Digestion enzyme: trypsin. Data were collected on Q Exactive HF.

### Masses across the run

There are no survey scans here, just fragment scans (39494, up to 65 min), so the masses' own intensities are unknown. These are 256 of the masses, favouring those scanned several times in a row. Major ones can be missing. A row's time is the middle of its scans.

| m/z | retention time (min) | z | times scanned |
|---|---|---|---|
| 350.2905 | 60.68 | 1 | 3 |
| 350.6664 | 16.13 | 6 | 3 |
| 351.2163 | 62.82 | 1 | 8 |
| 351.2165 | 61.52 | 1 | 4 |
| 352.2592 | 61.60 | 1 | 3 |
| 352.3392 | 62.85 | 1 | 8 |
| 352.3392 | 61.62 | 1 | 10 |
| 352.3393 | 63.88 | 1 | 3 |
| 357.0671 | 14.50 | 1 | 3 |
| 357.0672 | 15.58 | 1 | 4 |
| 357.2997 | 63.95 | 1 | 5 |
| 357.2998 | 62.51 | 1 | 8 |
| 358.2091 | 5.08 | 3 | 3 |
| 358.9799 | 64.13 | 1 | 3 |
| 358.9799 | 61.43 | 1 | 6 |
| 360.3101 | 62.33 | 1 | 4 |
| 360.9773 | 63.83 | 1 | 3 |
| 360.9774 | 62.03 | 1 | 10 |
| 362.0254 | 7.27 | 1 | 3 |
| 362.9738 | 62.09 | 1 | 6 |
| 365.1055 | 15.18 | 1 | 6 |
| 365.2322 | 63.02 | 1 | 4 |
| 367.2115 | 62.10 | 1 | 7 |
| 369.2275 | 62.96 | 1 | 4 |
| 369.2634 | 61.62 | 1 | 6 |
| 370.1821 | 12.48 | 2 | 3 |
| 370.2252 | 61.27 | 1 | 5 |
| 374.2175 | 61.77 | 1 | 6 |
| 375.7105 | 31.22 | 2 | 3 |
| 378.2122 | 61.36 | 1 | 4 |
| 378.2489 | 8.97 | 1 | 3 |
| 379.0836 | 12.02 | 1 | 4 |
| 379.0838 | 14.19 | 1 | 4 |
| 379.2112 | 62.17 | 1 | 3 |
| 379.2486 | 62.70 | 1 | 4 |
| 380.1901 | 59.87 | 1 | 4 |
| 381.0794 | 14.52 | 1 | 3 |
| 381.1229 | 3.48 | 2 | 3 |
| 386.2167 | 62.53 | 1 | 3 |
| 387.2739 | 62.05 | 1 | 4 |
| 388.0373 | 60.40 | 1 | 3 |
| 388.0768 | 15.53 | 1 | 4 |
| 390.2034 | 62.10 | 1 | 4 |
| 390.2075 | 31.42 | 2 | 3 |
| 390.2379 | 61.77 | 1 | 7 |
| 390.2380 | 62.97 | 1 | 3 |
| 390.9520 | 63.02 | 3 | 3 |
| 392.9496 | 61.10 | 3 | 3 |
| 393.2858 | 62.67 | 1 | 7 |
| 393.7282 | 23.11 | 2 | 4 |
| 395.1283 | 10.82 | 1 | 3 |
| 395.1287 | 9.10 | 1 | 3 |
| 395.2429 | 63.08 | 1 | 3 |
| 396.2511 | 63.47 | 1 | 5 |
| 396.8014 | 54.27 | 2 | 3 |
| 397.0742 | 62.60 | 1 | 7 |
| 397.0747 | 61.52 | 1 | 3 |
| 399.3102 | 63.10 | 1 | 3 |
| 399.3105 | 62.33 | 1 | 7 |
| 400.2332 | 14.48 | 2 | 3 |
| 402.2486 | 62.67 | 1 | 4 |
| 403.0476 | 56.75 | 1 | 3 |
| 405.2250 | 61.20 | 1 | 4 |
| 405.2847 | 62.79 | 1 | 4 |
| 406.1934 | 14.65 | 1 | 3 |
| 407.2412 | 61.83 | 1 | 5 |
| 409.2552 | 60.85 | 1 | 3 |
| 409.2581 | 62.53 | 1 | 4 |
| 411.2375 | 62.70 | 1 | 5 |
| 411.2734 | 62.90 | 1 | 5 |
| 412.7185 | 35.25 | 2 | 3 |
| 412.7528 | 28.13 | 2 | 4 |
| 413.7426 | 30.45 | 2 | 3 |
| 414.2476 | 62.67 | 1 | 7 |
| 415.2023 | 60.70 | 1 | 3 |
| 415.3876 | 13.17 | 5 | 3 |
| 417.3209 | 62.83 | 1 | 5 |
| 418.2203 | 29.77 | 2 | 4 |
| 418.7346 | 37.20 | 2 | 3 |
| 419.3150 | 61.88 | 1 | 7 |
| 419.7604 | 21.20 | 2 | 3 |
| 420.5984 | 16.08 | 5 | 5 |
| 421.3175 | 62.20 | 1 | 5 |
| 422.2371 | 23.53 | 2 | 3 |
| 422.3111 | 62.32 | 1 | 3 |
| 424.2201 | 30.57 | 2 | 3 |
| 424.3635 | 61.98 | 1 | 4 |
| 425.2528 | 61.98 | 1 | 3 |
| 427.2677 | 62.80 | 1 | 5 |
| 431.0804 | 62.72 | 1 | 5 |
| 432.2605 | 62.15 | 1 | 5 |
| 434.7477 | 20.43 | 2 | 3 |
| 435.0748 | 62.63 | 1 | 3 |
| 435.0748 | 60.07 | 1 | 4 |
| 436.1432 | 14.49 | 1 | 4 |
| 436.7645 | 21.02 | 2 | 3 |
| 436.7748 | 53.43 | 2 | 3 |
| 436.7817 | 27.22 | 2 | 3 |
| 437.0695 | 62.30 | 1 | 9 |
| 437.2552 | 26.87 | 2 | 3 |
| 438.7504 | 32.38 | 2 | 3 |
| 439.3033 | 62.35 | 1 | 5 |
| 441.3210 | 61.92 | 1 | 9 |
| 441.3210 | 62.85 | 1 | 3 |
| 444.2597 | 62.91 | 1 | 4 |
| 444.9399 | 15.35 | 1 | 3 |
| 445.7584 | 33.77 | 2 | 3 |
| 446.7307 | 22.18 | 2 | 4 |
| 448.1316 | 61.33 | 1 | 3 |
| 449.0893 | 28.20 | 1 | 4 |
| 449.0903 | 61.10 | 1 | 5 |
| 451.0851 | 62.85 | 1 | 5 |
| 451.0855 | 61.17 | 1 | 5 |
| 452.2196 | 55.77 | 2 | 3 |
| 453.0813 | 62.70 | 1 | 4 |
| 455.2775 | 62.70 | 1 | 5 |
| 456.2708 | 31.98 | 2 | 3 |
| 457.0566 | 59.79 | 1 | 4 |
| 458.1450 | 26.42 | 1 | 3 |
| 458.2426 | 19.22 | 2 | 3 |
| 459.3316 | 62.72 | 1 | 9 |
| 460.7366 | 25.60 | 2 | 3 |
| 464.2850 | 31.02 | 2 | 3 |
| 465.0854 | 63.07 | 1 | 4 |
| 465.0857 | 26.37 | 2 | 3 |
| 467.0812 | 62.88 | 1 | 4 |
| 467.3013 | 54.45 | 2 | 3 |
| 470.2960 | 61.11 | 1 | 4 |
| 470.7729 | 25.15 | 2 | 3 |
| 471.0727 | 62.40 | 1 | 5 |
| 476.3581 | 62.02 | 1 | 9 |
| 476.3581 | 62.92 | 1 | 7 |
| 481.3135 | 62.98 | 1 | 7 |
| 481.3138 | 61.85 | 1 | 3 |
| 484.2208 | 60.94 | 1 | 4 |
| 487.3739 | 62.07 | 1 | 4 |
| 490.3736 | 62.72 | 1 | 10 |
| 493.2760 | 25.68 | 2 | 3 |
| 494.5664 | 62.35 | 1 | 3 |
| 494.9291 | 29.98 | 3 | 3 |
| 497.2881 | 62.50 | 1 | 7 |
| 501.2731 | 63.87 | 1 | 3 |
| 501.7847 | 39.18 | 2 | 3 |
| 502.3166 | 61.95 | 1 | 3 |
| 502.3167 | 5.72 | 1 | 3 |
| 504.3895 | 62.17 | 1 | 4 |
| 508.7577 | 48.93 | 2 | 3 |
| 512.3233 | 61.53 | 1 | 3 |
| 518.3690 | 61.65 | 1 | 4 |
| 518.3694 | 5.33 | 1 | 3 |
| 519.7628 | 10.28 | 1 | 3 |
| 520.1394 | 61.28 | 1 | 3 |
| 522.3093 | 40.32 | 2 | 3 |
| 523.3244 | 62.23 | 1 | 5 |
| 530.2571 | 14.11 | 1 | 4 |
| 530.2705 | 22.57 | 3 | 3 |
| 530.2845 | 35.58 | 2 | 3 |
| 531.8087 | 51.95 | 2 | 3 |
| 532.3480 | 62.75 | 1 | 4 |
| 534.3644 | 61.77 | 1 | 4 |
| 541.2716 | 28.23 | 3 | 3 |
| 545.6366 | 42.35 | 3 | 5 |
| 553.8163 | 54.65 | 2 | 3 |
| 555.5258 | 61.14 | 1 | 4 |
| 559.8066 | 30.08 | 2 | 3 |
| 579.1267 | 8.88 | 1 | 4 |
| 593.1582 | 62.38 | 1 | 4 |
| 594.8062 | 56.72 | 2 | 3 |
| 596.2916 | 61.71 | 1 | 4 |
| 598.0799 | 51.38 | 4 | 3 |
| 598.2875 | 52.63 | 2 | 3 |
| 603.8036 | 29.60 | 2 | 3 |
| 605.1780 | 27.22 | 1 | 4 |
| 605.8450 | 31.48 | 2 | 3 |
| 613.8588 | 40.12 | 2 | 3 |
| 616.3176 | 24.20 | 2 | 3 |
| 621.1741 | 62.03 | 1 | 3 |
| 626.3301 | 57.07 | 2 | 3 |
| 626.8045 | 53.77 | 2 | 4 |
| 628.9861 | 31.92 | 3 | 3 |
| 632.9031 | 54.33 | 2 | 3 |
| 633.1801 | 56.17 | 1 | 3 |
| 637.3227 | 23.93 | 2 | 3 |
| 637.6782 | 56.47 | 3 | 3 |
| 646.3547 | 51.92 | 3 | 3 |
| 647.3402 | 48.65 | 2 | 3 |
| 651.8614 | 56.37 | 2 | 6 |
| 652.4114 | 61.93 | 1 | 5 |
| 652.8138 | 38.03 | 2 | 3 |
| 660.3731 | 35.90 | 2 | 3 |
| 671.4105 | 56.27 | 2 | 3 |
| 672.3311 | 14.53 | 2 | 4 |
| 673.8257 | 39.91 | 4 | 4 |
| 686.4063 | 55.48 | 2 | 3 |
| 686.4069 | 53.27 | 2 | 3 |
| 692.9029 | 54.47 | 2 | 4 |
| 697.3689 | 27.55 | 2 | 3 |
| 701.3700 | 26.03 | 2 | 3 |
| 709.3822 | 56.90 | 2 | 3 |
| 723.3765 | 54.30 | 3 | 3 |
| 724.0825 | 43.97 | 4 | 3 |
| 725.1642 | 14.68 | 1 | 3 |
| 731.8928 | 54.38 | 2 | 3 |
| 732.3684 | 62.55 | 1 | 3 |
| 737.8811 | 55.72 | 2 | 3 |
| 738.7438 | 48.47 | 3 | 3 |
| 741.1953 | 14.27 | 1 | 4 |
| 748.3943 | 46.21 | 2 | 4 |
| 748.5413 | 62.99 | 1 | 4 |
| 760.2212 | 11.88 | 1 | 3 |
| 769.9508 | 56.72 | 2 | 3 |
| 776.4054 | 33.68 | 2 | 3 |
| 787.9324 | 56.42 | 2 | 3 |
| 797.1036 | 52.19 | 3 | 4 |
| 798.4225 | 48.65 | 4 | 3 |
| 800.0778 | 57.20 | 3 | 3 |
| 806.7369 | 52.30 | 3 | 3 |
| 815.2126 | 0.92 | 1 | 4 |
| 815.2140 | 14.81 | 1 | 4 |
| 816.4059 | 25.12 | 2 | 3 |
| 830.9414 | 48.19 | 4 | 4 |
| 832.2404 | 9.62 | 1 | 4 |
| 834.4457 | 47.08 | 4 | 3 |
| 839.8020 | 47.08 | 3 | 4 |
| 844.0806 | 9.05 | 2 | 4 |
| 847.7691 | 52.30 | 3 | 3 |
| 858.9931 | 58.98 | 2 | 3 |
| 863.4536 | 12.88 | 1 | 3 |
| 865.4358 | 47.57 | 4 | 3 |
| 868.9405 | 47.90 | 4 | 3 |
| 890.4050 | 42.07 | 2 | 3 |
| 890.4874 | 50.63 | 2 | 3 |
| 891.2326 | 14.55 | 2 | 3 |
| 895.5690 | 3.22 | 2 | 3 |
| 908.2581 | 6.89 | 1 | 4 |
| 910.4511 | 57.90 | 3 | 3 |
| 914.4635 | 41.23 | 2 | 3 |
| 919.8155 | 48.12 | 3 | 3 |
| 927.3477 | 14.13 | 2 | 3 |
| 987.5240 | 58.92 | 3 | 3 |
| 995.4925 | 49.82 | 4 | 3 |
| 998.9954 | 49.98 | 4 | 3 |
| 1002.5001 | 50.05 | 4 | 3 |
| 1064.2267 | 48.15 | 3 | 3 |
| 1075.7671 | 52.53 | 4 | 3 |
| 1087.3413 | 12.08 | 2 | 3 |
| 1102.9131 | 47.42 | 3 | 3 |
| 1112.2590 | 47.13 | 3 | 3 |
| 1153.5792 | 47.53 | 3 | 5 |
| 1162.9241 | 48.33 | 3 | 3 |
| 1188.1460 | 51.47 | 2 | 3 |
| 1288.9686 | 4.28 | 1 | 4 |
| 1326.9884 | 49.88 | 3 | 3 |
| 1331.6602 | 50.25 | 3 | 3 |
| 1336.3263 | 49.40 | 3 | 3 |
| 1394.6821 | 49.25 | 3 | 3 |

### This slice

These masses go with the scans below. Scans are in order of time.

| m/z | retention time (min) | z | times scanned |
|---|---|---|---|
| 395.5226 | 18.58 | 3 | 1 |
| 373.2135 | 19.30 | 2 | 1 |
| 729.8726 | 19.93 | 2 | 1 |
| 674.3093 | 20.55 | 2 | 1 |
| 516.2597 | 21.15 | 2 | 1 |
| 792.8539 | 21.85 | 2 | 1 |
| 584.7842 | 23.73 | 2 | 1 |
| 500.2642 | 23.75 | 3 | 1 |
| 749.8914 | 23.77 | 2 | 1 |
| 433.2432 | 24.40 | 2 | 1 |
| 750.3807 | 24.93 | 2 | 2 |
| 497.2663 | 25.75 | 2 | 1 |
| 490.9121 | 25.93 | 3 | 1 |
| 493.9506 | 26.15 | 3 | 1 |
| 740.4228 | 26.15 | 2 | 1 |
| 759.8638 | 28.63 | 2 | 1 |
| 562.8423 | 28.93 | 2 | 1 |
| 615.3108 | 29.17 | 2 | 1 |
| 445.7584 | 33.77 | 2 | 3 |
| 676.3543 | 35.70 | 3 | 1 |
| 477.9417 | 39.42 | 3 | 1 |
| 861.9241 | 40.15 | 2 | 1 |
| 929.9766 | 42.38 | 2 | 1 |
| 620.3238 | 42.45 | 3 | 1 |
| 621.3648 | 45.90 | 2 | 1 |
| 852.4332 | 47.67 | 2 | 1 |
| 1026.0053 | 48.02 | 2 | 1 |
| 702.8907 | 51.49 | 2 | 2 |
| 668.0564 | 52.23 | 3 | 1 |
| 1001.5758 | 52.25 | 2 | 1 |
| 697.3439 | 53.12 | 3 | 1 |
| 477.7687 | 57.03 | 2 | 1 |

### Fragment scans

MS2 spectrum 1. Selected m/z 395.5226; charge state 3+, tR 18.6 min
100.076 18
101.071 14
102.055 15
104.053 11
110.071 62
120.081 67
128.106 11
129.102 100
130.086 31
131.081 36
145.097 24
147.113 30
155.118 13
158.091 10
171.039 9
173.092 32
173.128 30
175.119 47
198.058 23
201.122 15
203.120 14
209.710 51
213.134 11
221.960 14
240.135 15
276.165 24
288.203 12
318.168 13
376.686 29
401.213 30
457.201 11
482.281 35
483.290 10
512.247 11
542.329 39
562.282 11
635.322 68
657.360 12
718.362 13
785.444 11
Proposed sequence: ATVMM[+15.9949]PHPER (low, 60%); or ATVM[+15.9949]MPHPER (very low, 35%)
Labelled peaks, taking the likeliest candidate: imm E 102.06; imm M 104.05; imm H 110.07; a2 145.10; y1-17 158.09; b2 173.09; y1 175.12; y5^2 318.17; y3 401.21; y7^2 457.20; y5 635.32; y6-64 718.36

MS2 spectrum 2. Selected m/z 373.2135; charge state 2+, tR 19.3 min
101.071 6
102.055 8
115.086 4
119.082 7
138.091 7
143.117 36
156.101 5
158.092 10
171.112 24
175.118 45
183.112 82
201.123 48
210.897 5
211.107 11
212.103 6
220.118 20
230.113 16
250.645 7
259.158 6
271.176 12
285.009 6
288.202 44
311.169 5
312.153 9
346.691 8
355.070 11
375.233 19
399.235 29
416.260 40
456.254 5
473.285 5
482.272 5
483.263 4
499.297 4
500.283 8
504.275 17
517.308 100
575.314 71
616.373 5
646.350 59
Proposed sequence: VAAESLR (high, 99%)
Labelled peaks: imm E 102.06; a2 143.12; y1-17 158.09; b2 171.11; y1 175.12; internal SL-18 183.11; internal SL 201.12; y2-17 271.18; y2 288.20; y3 375.23; y4 504.28; y5 575.31; y6 646.35

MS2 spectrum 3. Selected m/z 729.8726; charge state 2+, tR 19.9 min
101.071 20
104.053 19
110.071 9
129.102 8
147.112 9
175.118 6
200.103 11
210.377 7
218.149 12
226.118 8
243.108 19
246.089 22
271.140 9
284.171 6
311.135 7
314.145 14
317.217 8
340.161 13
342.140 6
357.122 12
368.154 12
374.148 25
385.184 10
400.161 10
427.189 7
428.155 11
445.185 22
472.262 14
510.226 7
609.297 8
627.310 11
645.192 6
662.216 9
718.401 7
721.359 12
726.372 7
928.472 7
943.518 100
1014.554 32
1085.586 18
Proposed sequence: MNQAAPQNSTVVAK (high, 99%)
Labelled peaks: imm Q 101.07; imm M 104.05; y1-18 129.10; y1 147.11; internal QA 200.10; y2 218.15; internal PQ 226.12; internal NQ 243.11; b2 246.09; internal QAA 271.14; internal NQA 314.15; y3 317.22; internal PQN 340.16; b3-17 357.12; b3 374.15; internal NQAA 385.18; internal PQNS 427.19; b4-17 428.16; b4 445.19; y9^2 472.26; internal PQNSTV 627.31; y7 718.40; precursor-17^2 721.36; y9 943.52; y10 1014.55; y11 1085.59

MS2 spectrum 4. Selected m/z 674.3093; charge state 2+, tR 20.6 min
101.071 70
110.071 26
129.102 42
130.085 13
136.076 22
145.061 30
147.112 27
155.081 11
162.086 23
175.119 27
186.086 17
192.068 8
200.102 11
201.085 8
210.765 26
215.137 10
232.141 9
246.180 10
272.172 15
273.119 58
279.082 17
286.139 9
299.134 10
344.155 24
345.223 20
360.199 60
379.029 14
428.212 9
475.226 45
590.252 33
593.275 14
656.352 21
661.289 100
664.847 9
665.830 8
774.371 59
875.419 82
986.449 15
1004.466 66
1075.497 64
Proposed sequence: SGQAETLADDQGR (high, 99%)
Labelled peaks: imm Q 101.07; b2 145.06; y1 175.12; internal GQ 186.09; internal QA 200.10; internal AE 201.09; internal TL 215.14; y2 232.14; b3 273.12; b4 344.16; y3 360.20; y4 475.23; y5 590.25; y11-18^2 593.28; y6 661.29; y7 774.37; y8 875.42; y9-18 986.45; y9 1004.47; y10 1075.50

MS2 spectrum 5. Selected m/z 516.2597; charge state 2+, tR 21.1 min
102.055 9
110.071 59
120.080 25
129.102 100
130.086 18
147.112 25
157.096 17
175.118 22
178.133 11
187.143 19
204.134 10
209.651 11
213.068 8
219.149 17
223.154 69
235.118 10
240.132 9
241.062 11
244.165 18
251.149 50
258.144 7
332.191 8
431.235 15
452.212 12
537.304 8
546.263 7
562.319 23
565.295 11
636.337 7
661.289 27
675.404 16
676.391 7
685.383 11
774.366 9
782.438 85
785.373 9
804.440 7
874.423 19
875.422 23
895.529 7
Proposed sequence: GVTLDDQRQ (high, 99%)
Labelled peaks: a2 129.10; b2 157.10; b3-18 240.13; b3 258.14; y3 431.24; y4 546.26; y5 661.29; y6 774.37; y7 875.42

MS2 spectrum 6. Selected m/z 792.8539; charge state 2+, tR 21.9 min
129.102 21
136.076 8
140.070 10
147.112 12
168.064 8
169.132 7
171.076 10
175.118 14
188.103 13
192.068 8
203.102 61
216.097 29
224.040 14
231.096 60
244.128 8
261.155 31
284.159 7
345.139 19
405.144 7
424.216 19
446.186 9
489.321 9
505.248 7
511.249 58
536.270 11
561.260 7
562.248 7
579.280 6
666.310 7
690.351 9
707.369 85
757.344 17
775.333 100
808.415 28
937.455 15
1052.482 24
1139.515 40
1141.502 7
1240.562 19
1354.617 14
Proposed sequence: TENTSDETPVSYNK (high, 99%)
Labelled peaks: y1-18 129.10; imm Y 136.08; y1 147.11; internal NT-28 188.10; a2 203.10; internal NT 216.10; b2 231.10; y2-17 244.13; y2 261.16; internal PVS 284.16; b3 345.14; y3 424.22; b4 446.19; y4 511.25; y10-18^2 561.26; y6 707.37; y7 808.42; y8 937.46; y9 1052.48; y10 1139.52; y11 1240.56; y12 1354.62

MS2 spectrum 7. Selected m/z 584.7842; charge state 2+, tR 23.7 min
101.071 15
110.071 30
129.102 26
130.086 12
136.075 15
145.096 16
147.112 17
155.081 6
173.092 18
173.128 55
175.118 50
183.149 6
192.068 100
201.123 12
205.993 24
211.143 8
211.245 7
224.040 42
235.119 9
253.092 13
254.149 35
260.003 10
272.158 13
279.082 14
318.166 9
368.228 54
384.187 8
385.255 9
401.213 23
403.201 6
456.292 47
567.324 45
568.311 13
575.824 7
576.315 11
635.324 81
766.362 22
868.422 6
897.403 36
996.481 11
Proposed sequence: ATVMMPHPER (high, 99%)
Labelled peaks: imm H 110.07; a2 145.10; b2-18 155.08; b2 173.09; y1 175.12; b3-18 254.15; b3 272.16; y5^2 318.17; y3-17 384.19; y3 401.21; b4 403.20; y5 635.32; y6 766.36; y7 897.40; y8 996.48

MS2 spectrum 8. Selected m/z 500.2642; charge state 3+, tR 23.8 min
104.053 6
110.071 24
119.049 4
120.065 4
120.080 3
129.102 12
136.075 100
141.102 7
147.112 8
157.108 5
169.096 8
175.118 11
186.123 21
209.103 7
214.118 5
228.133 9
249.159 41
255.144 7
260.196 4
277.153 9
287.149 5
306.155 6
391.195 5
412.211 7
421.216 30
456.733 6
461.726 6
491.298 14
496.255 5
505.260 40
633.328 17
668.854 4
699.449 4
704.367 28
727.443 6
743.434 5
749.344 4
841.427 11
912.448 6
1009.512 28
Proposed sequence: YLNVPAHATNGSVR (high, 99%)
Labelled peaks: imm H 110.07; imm Y 136.08; internal PA-28 141.10; y1-18 157.11; internal PA 169.10; y1 175.12; internal NV-28 186.12; internal AH 209.10; internal NV 214.12; internal LN 228.13; a2 249.16; b2 277.15; internal PAH 306.16; b3 391.20; y8-18^2 412.21; y8^2 421.22; y9^2 456.73; y10-18^2 496.26; y10^2 505.26; y6 633.33; y7 704.37; y8 841.43; y10 1009.51

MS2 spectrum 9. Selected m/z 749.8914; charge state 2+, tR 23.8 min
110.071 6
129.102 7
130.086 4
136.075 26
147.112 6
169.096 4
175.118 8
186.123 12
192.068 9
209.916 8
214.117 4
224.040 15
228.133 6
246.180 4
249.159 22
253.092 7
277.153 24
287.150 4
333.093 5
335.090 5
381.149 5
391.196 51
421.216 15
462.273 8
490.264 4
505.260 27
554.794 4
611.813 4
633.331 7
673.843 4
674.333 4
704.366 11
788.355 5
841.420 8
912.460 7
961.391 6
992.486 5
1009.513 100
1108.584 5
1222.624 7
Same neutral mass as scan 8, at another charge and at about the same time. Recurring here: scan 8's b3, y1, y6, y7, y8, y8^2, y10 and y10^2.
Proposed sequence: YLNVPAHATNGSVR (high, 99%)
Labelled peaks: imm H 110.07; imm Y 136.08; internal PA 169.10; y1 175.12; internal NV-28 186.12; internal NV 214.12; internal LN 228.13; a2 249.16; b2 277.15; b3 391.20; y8^2 421.22; a4 462.27; b4 490.26; y10^2 505.26; y11^2 554.79; y12^2 611.81; y6 633.33; y7 704.37; y8 841.42; y9 912.46; y10-17 992.49; y10 1009.51; y11 1108.58; y12 1222.62

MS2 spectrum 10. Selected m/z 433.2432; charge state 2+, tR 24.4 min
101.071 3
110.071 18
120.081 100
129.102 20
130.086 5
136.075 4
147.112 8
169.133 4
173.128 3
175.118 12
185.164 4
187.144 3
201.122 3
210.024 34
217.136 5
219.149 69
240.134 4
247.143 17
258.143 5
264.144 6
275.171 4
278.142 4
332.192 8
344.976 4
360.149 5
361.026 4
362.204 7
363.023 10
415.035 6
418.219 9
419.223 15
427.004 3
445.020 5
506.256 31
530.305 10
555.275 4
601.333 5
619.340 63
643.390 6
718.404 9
Proposed sequence: FVISSGQK (high, 99%)
Labelled peaks: imm Q 101.07; imm F 120.08; y1-18 129.10; y1-17 130.09; y1 147.11; internal IS-28 173.13; internal IS 201.12; a2 219.15; b2 247.14; y2-17 258.14; y2 275.17; y3 332.19; internal SSGQ 360.15; y4 419.22; y5 506.26; y6-18 601.33; y6 619.34; y7 718.40

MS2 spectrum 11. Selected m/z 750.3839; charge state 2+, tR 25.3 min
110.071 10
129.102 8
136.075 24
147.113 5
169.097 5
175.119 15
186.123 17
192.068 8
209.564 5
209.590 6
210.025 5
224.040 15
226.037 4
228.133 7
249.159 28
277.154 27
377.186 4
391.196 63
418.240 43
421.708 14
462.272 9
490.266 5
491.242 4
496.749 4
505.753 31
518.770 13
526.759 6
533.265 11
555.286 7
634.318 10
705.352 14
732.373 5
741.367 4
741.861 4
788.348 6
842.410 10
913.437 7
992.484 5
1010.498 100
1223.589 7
Relative to scan 8, this peptide measures about 0.98 Da heavier. Recurring here: that scan's b2, b3 and y1. Shifted by that mass, divided by the ion's charge: that scan's y6 to 634.32, y7 to 705.35, y8 to 842.41, y8^2 to 421.71, y10 to 1010.50.
Proposed sequence: YLNVPAHATN[+0.9840]GSVR (high, 99%)
Labelled peaks: imm H 110.07; imm Y 136.08; internal PA 169.10; y1 175.12; internal LN 228.13; a2 249.16; b2 277.15; b3 391.20; y4 418.24; y8^2 421.71; a4 462.27; b4 490.27; y10-18^2 496.75; y10^2 505.75; y5 533.27; y11^2 555.29; y6 634.32; y7 705.35; precursor-17^2 741.86; y8 842.41; y10-18 992.48; y10 1010.50

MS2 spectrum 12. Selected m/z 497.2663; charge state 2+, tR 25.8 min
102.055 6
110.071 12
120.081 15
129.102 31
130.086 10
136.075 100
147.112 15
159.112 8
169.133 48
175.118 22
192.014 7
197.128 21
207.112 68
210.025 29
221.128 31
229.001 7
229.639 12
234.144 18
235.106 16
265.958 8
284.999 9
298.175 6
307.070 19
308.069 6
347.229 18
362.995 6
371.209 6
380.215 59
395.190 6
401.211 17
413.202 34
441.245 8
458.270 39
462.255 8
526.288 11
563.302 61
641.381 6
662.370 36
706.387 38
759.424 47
Proposed sequence: YAPVTDISK (high, 99%)
Labelled peaks: y1-18 129.10; y1-17 130.09; imm Y 136.08; y1 147.11; internal PV-28 169.13; internal PV 197.13; a2 207.11; y2 234.14; b2 235.11; internal PVT 298.18; y3 347.23; y7-18^2 371.21; y7^2 380.22; internal PVTD 413.20; y4 462.26; internal PVTDI 526.29; y5 563.30; y6 662.37; y7 759.42

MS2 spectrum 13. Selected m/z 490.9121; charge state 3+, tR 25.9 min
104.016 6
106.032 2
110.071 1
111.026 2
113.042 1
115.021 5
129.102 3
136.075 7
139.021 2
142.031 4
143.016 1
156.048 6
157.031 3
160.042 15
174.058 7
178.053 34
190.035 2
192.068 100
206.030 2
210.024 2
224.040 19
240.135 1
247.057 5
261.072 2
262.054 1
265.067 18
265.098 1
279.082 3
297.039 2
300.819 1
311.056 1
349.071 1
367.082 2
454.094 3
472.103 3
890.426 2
Proposed sequence: unknown

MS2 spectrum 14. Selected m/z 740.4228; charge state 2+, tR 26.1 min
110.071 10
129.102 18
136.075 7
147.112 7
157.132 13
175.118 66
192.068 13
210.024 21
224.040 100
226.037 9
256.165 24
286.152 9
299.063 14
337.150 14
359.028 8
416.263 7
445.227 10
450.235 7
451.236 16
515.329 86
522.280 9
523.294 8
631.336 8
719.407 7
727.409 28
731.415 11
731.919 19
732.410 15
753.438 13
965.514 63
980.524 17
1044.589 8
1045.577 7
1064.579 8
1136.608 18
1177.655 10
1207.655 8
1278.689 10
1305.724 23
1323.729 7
Proposed sequence: IAAAGVNRPDVLQR (fairly high, 90%)
Labelled peaks: a2 157.13; y1 175.12; b3 256.17; y2-17 286.15; y3 416.26; y4 515.33; y6 727.41; precursor-18^2 731.42; precursor-18^2 iso1 731.92; b8 753.44; b10 965.51; y8-17 980.52; b11 1064.58; y10-17 1136.61; y11-17 1207.66; y12-17 1278.69; b13 1305.72

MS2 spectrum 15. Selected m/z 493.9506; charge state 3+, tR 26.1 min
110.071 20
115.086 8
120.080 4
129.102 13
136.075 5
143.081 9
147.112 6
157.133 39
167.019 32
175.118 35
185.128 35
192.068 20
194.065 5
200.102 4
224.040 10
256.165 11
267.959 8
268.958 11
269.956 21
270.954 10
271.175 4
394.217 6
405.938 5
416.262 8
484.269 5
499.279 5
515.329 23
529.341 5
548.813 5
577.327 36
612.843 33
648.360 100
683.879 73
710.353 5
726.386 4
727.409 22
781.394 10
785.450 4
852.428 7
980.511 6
Same neutral mass as scan 14, in a different charge state and at about the same time. The peaks in common include scan 14's b3, y1, y3, y4 and y6.
Proposed sequence: IAAAGVNRPDVLQR (high, 99%)
Labelled peaks: internal AA-28 115.09; internal AA 143.08; a2 157.13; y1 175.12; b2 185.13; internal AAG 200.10; b3 256.17; y3 416.26; y8^2 499.28; y4 515.33; y9^2 548.81; y10^2 577.33; y11^2 612.84; y12^2 648.36; y13^2 683.88; y6 727.41

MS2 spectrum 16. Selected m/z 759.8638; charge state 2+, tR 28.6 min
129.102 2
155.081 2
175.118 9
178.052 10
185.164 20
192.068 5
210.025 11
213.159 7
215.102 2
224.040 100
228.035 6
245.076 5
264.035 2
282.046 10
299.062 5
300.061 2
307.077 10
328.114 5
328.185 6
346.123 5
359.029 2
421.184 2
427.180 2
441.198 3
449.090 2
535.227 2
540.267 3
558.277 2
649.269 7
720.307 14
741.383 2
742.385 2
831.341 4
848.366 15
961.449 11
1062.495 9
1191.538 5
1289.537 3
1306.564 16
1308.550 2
Proposed sequence: IVDETLQANNMDR (high, 99%)
Labelled peaks: y1 175.12; a2 185.16; b2 213.16; internal VD 215.10; internal DE 245.08; internal DET-18 328.11; b3 328.19; internal DET 346.12; y3 421.18; y4 535.23; b5-18 540.27; b5 558.28; y5 649.27; y6 720.31; y7-17 831.34; y7 848.37; y8 961.45; y9 1062.50; y10 1191.54; y11-17 1289.54; y11 1306.56

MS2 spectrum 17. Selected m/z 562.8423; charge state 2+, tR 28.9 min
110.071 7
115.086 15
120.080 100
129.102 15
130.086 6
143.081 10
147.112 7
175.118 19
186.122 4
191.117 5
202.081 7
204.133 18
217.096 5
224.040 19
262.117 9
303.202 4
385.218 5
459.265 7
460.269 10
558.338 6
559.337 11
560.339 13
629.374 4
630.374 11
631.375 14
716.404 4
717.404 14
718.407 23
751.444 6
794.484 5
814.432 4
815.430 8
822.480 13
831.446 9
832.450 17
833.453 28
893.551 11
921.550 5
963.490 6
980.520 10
Proposed sequence: LRDPVLGAVGK (fairly high, 90%)
Labelled peaks: y1-18 129.10; y1-17 130.09; y1 147.11; y2-18 186.12; y2 204.13; y3 303.20; b3 385.22; b7 751.44; a8 794.48; b8 822.48; a9 893.55; b9 921.55

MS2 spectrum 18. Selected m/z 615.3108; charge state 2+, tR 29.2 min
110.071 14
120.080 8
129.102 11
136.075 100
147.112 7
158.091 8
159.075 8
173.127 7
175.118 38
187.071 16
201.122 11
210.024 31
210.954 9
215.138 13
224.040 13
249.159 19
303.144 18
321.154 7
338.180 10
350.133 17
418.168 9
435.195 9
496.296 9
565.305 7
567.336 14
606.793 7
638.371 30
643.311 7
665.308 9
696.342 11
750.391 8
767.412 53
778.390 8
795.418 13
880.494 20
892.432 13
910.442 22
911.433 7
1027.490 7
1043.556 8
Proposed sequence: YRDVMLNYR (high, 99%)
Labelled peaks: imm Y 136.08; y1-17 158.09; y1 175.12; b2-17 303.14; y2-17 321.15; y2 338.18; b3-17 418.17; b3 435.20; y4 565.31; precursor-17^2 606.79; b5 665.31; y5 696.34; a6 750.39; b6 778.39; y6 795.42; b7 892.43; y7 910.44

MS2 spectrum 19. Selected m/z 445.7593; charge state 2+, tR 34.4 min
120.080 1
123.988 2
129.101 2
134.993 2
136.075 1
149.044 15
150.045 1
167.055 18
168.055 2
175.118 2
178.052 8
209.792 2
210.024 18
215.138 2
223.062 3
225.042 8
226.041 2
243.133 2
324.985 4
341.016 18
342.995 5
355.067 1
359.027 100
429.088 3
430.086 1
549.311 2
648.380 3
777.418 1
Proposed sequence: LEVVFQR (fairly high, 90%)
Labelled peaks: imm F 120.08; y1 175.12; a2 215.14; b2 243.13; y4 549.31; y5 648.38; y6 777.42

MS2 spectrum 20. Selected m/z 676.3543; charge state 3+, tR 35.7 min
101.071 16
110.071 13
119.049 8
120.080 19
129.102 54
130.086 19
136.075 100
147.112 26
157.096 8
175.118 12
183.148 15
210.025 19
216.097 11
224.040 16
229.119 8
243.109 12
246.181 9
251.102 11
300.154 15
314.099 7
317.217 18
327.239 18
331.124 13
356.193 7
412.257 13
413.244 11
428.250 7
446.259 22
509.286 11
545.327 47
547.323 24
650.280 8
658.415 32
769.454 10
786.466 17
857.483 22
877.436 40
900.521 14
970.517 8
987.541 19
Proposed sequence: KVVGYSQDYSNQIVEAVK (high, 99%)
Labelled peaks: imm Q 101.07; y1-18 129.10; y1-17 130.09; imm Y 136.08; y1 147.11; internal VG 157.10; internal SQ 216.10; internal VE 229.12; internal NQ 243.11; y2 246.18; internal YS 251.10; internal VEA 300.15; y3 317.22; b3 327.24; internal SQD 331.12; internal NQI 356.19; y4-18 428.25; y4 446.26; y5 545.33; b5 547.32; y6 658.42; y7-17 769.45; y7 786.47; b8 877.44; y8 900.52; y9-17 970.52; y9 987.54

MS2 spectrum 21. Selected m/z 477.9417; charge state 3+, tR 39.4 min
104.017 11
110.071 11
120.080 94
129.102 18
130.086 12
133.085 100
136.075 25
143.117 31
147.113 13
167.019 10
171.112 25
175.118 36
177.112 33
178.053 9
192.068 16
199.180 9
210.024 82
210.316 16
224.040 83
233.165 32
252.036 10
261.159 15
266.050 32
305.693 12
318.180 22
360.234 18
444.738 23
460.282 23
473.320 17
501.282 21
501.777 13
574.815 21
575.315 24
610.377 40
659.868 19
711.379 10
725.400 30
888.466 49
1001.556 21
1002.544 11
Proposed sequence: IGLFLYDHLGKR (high, 99%)
Labelled peaks: imm H 110.07; imm F 120.08; imm Y 136.08; a2 143.12; b2 171.11; y1 175.12; internal LF-28 233.17; internal LF 261.16; y5^2 305.69; internal GLF 318.18; y3 360.23; y7^2 444.74; y4 473.32; y8^2 501.28; y9^2 574.82; y9^2 iso1 575.32; y5 610.38; y11^2 659.87; y6 725.40; y7 888.47; y8 1001.56

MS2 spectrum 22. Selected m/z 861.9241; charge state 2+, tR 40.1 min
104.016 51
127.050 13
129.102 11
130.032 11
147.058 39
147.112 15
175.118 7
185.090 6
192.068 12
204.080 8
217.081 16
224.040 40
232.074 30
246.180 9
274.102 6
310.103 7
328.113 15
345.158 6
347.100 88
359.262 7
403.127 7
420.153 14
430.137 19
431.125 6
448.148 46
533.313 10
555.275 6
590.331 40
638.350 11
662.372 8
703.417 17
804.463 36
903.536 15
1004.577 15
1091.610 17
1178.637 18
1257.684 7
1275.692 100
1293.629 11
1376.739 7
Proposed sequence: C[+71.0371]GDTPSSTVTLGC[+71.0371]LVK (fairly high, 90%)
Labelled peaks: y1-18 129.10; a1 147.06; y1 147.11; internal PS 185.09; a2 204.08; internal DT 217.08; b2 232.07; y2 246.18; internal GDT 274.10; internal LGC[+71.0371] 345.16; b3 347.10; y3 359.26; a4 420.15; b4-18 430.14; b4 448.15; y4 533.31; y5 590.33; y12^2 638.35; y6 703.42; y7 804.46; y8 903.54; y9 1004.58; y10 1091.61; y11 1178.64; y12-18 1257.68; y12 1275.69; y13 1376.74

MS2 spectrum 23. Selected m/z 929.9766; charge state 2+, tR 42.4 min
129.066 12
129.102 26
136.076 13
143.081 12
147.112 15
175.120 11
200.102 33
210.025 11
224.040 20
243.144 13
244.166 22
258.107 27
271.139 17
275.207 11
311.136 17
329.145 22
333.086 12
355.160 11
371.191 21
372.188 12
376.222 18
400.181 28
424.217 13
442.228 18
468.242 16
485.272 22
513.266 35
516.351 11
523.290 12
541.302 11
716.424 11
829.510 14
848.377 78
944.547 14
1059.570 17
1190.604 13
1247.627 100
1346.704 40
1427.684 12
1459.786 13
Proposed sequence: AAGAELVGMDDLAEQIKK (fairly high, 90%)
Labelled peaks: internal AG 129.07; y1-18 129.10; b2 143.08; y1 147.11; b3 200.10; a4 243.14; internal EQ 258.11; b4 271.14; y2 275.21; internal AEQ-18 311.14; internal AEQ 329.15; internal EQI 371.19; a5 372.19; b5 400.18; internal LAEQ 442.23; a6 485.27; b6 513.27; y4 516.35; y6 716.42; y7 829.51; y8 944.55; y9 1059.57; y10 1190.60; y11 1247.63; y12 1346.70; y13 1459.79

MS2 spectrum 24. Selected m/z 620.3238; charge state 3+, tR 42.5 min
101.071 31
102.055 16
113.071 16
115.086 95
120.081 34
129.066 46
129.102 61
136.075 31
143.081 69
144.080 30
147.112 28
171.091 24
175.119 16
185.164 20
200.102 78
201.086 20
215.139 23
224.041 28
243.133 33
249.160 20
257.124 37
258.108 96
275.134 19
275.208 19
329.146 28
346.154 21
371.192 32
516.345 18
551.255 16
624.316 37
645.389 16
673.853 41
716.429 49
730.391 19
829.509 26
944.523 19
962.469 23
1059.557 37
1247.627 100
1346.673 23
The same neutral mass as scan 23, in a different charge state and at about the same time. Shared peaks include scan 23's b3, y1, y2, y4, y6, y7, y9 and y11.
Proposed sequence: AAGAELVGMDDLAEQIKK (high, 99%)
Labelled peaks: imm Q 101.07; imm E 102.06; a2 115.09; internal AG 129.07; y1-18 129.10; b2 143.08; y1 147.11; b3 200.10; internal AE 201.09; internal EL-28 215.14; internal EL 243.13; internal EQ 258.11; y2 275.21; internal AEQ 329.15; internal EQI 371.19; y4 516.35; y11^2 624.32; y5 645.39; y12^2 673.85; y6 716.43; y13^2 730.39; y7 829.51; y9 1059.56; y11 1247.63

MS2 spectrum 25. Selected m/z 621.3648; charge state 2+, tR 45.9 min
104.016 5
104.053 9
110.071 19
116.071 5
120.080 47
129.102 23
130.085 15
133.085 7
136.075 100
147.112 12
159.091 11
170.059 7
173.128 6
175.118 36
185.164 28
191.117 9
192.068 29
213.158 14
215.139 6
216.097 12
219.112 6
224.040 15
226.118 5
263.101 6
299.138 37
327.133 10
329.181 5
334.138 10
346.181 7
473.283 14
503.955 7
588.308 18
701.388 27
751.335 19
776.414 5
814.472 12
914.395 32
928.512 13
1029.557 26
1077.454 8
Proposed sequence: VLTNLLDNAIR (high, 99%)
Labelled peaks: y1 175.12; a2 185.16; b2 213.16; internal LTN 329.18; y4 473.28; y5 588.31; y6 701.39; y7 814.47; y8 928.51; y9 1029.56

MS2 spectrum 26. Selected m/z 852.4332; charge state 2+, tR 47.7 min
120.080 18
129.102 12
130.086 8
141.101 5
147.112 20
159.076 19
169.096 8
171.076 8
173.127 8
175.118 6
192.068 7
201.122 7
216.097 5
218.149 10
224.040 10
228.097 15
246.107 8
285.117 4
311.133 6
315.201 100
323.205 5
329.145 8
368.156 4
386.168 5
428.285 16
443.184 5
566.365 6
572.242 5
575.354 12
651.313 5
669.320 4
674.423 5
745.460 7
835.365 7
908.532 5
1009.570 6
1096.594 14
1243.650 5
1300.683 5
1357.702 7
Proposed sequence: TGSTGGFSTYAVFIPAK (high, 99%)
Labelled peaks: imm F 120.08; y1-18 129.10; y1-17 130.09; internal PA-28 141.10; y1 147.11; b2 159.08; internal PA 169.10; y2-17 201.12; internal TGG 216.10; y2 218.15; b3-18 228.10; b3 246.11; y3 315.20; b4-18 329.15; b5-18 386.17; y4 428.29; b6-18 443.18; y5 575.35; y6 674.42; y7 745.46; y8 908.53; y9 1009.57; y10 1096.59; y11 1243.65; y12 1300.68; y13 1357.70

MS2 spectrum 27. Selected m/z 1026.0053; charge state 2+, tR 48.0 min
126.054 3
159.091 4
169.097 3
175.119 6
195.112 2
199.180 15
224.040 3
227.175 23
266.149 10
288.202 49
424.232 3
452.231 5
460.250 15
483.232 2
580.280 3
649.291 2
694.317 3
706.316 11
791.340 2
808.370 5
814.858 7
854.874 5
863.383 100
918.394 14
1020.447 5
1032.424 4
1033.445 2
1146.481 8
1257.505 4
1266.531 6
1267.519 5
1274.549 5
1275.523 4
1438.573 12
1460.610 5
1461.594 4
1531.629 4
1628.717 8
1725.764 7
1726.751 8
Proposed sequence: LLVPPAWQNNPDMDGDLR (high, 99%)
Labelled peaks: imm W 159.09; internal PA 169.10; y1 175.12; internal PP 195.11; a2 199.18; b2 227.18; internal PPA 266.15; y2 288.20; internal PPAW 452.23; y4 460.25; internal PAWQ 483.23; y6 706.32; y14^2 814.86; y15-17^2 854.87; y15^2 863.38; y8 918.39; y10 1146.48; y11-17 1257.51; y11 1274.55; y12 1460.61; y14 1628.72; y15 1725.76

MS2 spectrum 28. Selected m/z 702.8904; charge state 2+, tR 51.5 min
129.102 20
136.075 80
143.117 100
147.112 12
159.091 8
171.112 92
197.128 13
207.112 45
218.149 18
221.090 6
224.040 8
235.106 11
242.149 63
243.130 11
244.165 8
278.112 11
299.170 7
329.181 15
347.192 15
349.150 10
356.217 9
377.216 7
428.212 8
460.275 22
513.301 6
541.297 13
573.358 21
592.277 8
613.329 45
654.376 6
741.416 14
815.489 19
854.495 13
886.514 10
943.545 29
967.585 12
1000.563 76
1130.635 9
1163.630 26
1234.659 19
Proposed sequence: GIAYGGALELLEAK (high, 99%)
Labelled peaks: y1-18 129.10; imm Y 136.08; a2 143.12; y1 147.11; b2 171.11; internal AY-28 207.11; y2 218.15; internal YG 221.09; internal AY 235.11; b3 242.15; internal YGG 278.11; internal GGAL 299.17; y3-18 329.18; y3 347.19; internal AYGG 349.15; internal LEL 356.22; y4 460.28; y5 573.36; y7 815.49; y8 886.51; y9 943.55; y10 1000.56; y11 1163.63; y12 1234.66

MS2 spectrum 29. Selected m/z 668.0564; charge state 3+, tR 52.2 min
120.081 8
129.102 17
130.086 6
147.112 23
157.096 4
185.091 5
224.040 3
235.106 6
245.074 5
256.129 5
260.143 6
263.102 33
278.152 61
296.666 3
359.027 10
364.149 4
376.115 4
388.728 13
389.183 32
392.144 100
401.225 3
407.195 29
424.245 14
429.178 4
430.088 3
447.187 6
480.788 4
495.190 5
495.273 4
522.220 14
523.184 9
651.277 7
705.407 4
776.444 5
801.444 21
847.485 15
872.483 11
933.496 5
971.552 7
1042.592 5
Proposed sequence: HMILPIAALAVAPTTEVVR (high, 99%)
Labelled peaks: b5^2 296.67; b7^2 388.73; y7^2 401.23; b8^2 424.25; b9^2 480.79; b4 495.27; b6 705.41; b7 776.44; y7 801.44; b8 847.49; y8 872.48; y9 971.55; y10 1042.59

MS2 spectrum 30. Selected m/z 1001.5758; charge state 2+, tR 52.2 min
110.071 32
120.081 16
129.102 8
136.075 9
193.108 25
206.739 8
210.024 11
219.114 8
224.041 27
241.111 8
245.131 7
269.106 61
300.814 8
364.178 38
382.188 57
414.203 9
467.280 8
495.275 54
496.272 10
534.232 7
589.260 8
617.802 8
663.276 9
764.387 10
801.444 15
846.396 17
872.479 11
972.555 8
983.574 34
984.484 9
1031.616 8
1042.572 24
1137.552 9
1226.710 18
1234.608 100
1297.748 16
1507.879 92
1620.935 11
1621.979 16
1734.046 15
The same neutral mass as scan 29, at another charge and at about the same time. Recurring here: that scan's b4, y7, y8 and y10.
Proposed sequence: HMILPIAALAVAPTTEVVR (high, 99%)
Labelled peaks: imm H 110.07; a2 241.11; internal MI 245.13; b2 269.11; b3-18 364.18; b3 382.19; a4 467.28; b4 495.28; y7 801.44; y8 872.48; b10 1031.62; y10 1042.57; y12 1226.71; y13 1297.75; y15 1507.88; y17 1734.05

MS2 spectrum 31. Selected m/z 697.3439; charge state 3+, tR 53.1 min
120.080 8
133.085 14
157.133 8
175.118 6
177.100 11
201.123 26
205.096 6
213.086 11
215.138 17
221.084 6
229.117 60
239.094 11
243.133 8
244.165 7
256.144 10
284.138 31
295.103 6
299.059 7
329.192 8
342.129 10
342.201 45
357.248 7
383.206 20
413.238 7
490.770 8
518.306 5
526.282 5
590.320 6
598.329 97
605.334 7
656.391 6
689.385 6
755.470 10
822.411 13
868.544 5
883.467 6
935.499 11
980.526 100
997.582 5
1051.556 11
Proposed sequence: IESGPNWEEILGGEFEKR (fairly high, 90%)
Labelled peaks: imm F 120.08; y1 175.12; a2 215.14; b2 243.13; y6^2 383.21; y7 822.41; y8 935.50
Likely also present: DLLAPWVPTAPGR, charge 2, m/z 696.89; its peaks: b2 229.12; y3 329.19; b3 342.20; b4 413.24; y6 598.33; y9 980.53

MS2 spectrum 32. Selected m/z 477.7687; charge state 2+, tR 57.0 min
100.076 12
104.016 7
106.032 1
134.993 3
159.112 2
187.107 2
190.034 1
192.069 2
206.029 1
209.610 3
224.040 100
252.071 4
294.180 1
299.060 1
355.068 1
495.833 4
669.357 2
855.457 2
Proposed sequence: VSVFDIFK (fairly high, 90%)
Labelled peaks: a2 159.11; b2 187.11; y2 294.18; y5 669.36; y7 855.46

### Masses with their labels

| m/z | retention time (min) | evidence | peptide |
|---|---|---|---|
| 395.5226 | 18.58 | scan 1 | ATVMM[+15.9949]PHPER (site uncertain) |
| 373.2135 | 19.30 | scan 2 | VAAESLR |
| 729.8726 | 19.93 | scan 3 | MNQAAPQNSTVVAK |
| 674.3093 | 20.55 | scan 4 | SGQAETLADDQGR |
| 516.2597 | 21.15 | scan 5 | GVTLDDQRQ |
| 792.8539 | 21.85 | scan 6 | TENTSDETPVSYNK |
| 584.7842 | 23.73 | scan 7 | ATVMMPHPER |
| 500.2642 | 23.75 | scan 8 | YLNVPAHATNGSVR |
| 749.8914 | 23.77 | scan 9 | YLNVPAHATNGSVR |
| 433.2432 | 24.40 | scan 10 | FVISSGQK |
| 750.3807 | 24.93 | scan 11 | YLNVPAHATN[+0.9840]GSVR |
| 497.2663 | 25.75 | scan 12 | YAPVTDISK |
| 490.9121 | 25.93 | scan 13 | unassigned |
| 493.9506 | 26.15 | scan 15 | IAAAGVNRPDVLQR |
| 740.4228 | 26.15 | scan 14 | IAAAGVNRPDVLQR |
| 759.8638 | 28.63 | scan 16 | IVDETLQANNMDR |
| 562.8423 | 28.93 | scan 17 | LRDPVLGAVGK |
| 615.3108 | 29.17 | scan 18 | YRDVMLNYR |
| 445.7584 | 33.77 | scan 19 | LEVVFQR |
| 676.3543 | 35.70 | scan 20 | KVVGYSQDYSNQIVEAVK |
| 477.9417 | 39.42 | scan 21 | IGLFLYDHLGKR |
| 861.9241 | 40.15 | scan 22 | C[+71.0371]GDTPSSTVTLGC[+71.0371]LVK |
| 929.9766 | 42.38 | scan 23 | AAGAELVGMDDLAEQIKK |
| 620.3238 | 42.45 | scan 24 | AAGAELVGMDDLAEQIKK |
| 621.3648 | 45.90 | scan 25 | VLTNLLDNAIR |
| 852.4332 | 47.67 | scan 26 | TGSTGGFSTYAVFIPAK |
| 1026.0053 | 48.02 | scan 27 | LLVPPAWQNNPDMDGDLR |
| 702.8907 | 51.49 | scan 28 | GIAYGGALELLEAK |
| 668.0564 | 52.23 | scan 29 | HMILPIAALAVAPTTEVVR |
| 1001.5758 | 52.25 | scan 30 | HMILPIAALAVAPTTEVVR |
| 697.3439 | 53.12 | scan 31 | IESGPNWEEILGGEFEKR |
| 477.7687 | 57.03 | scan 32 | VSVFDIFK |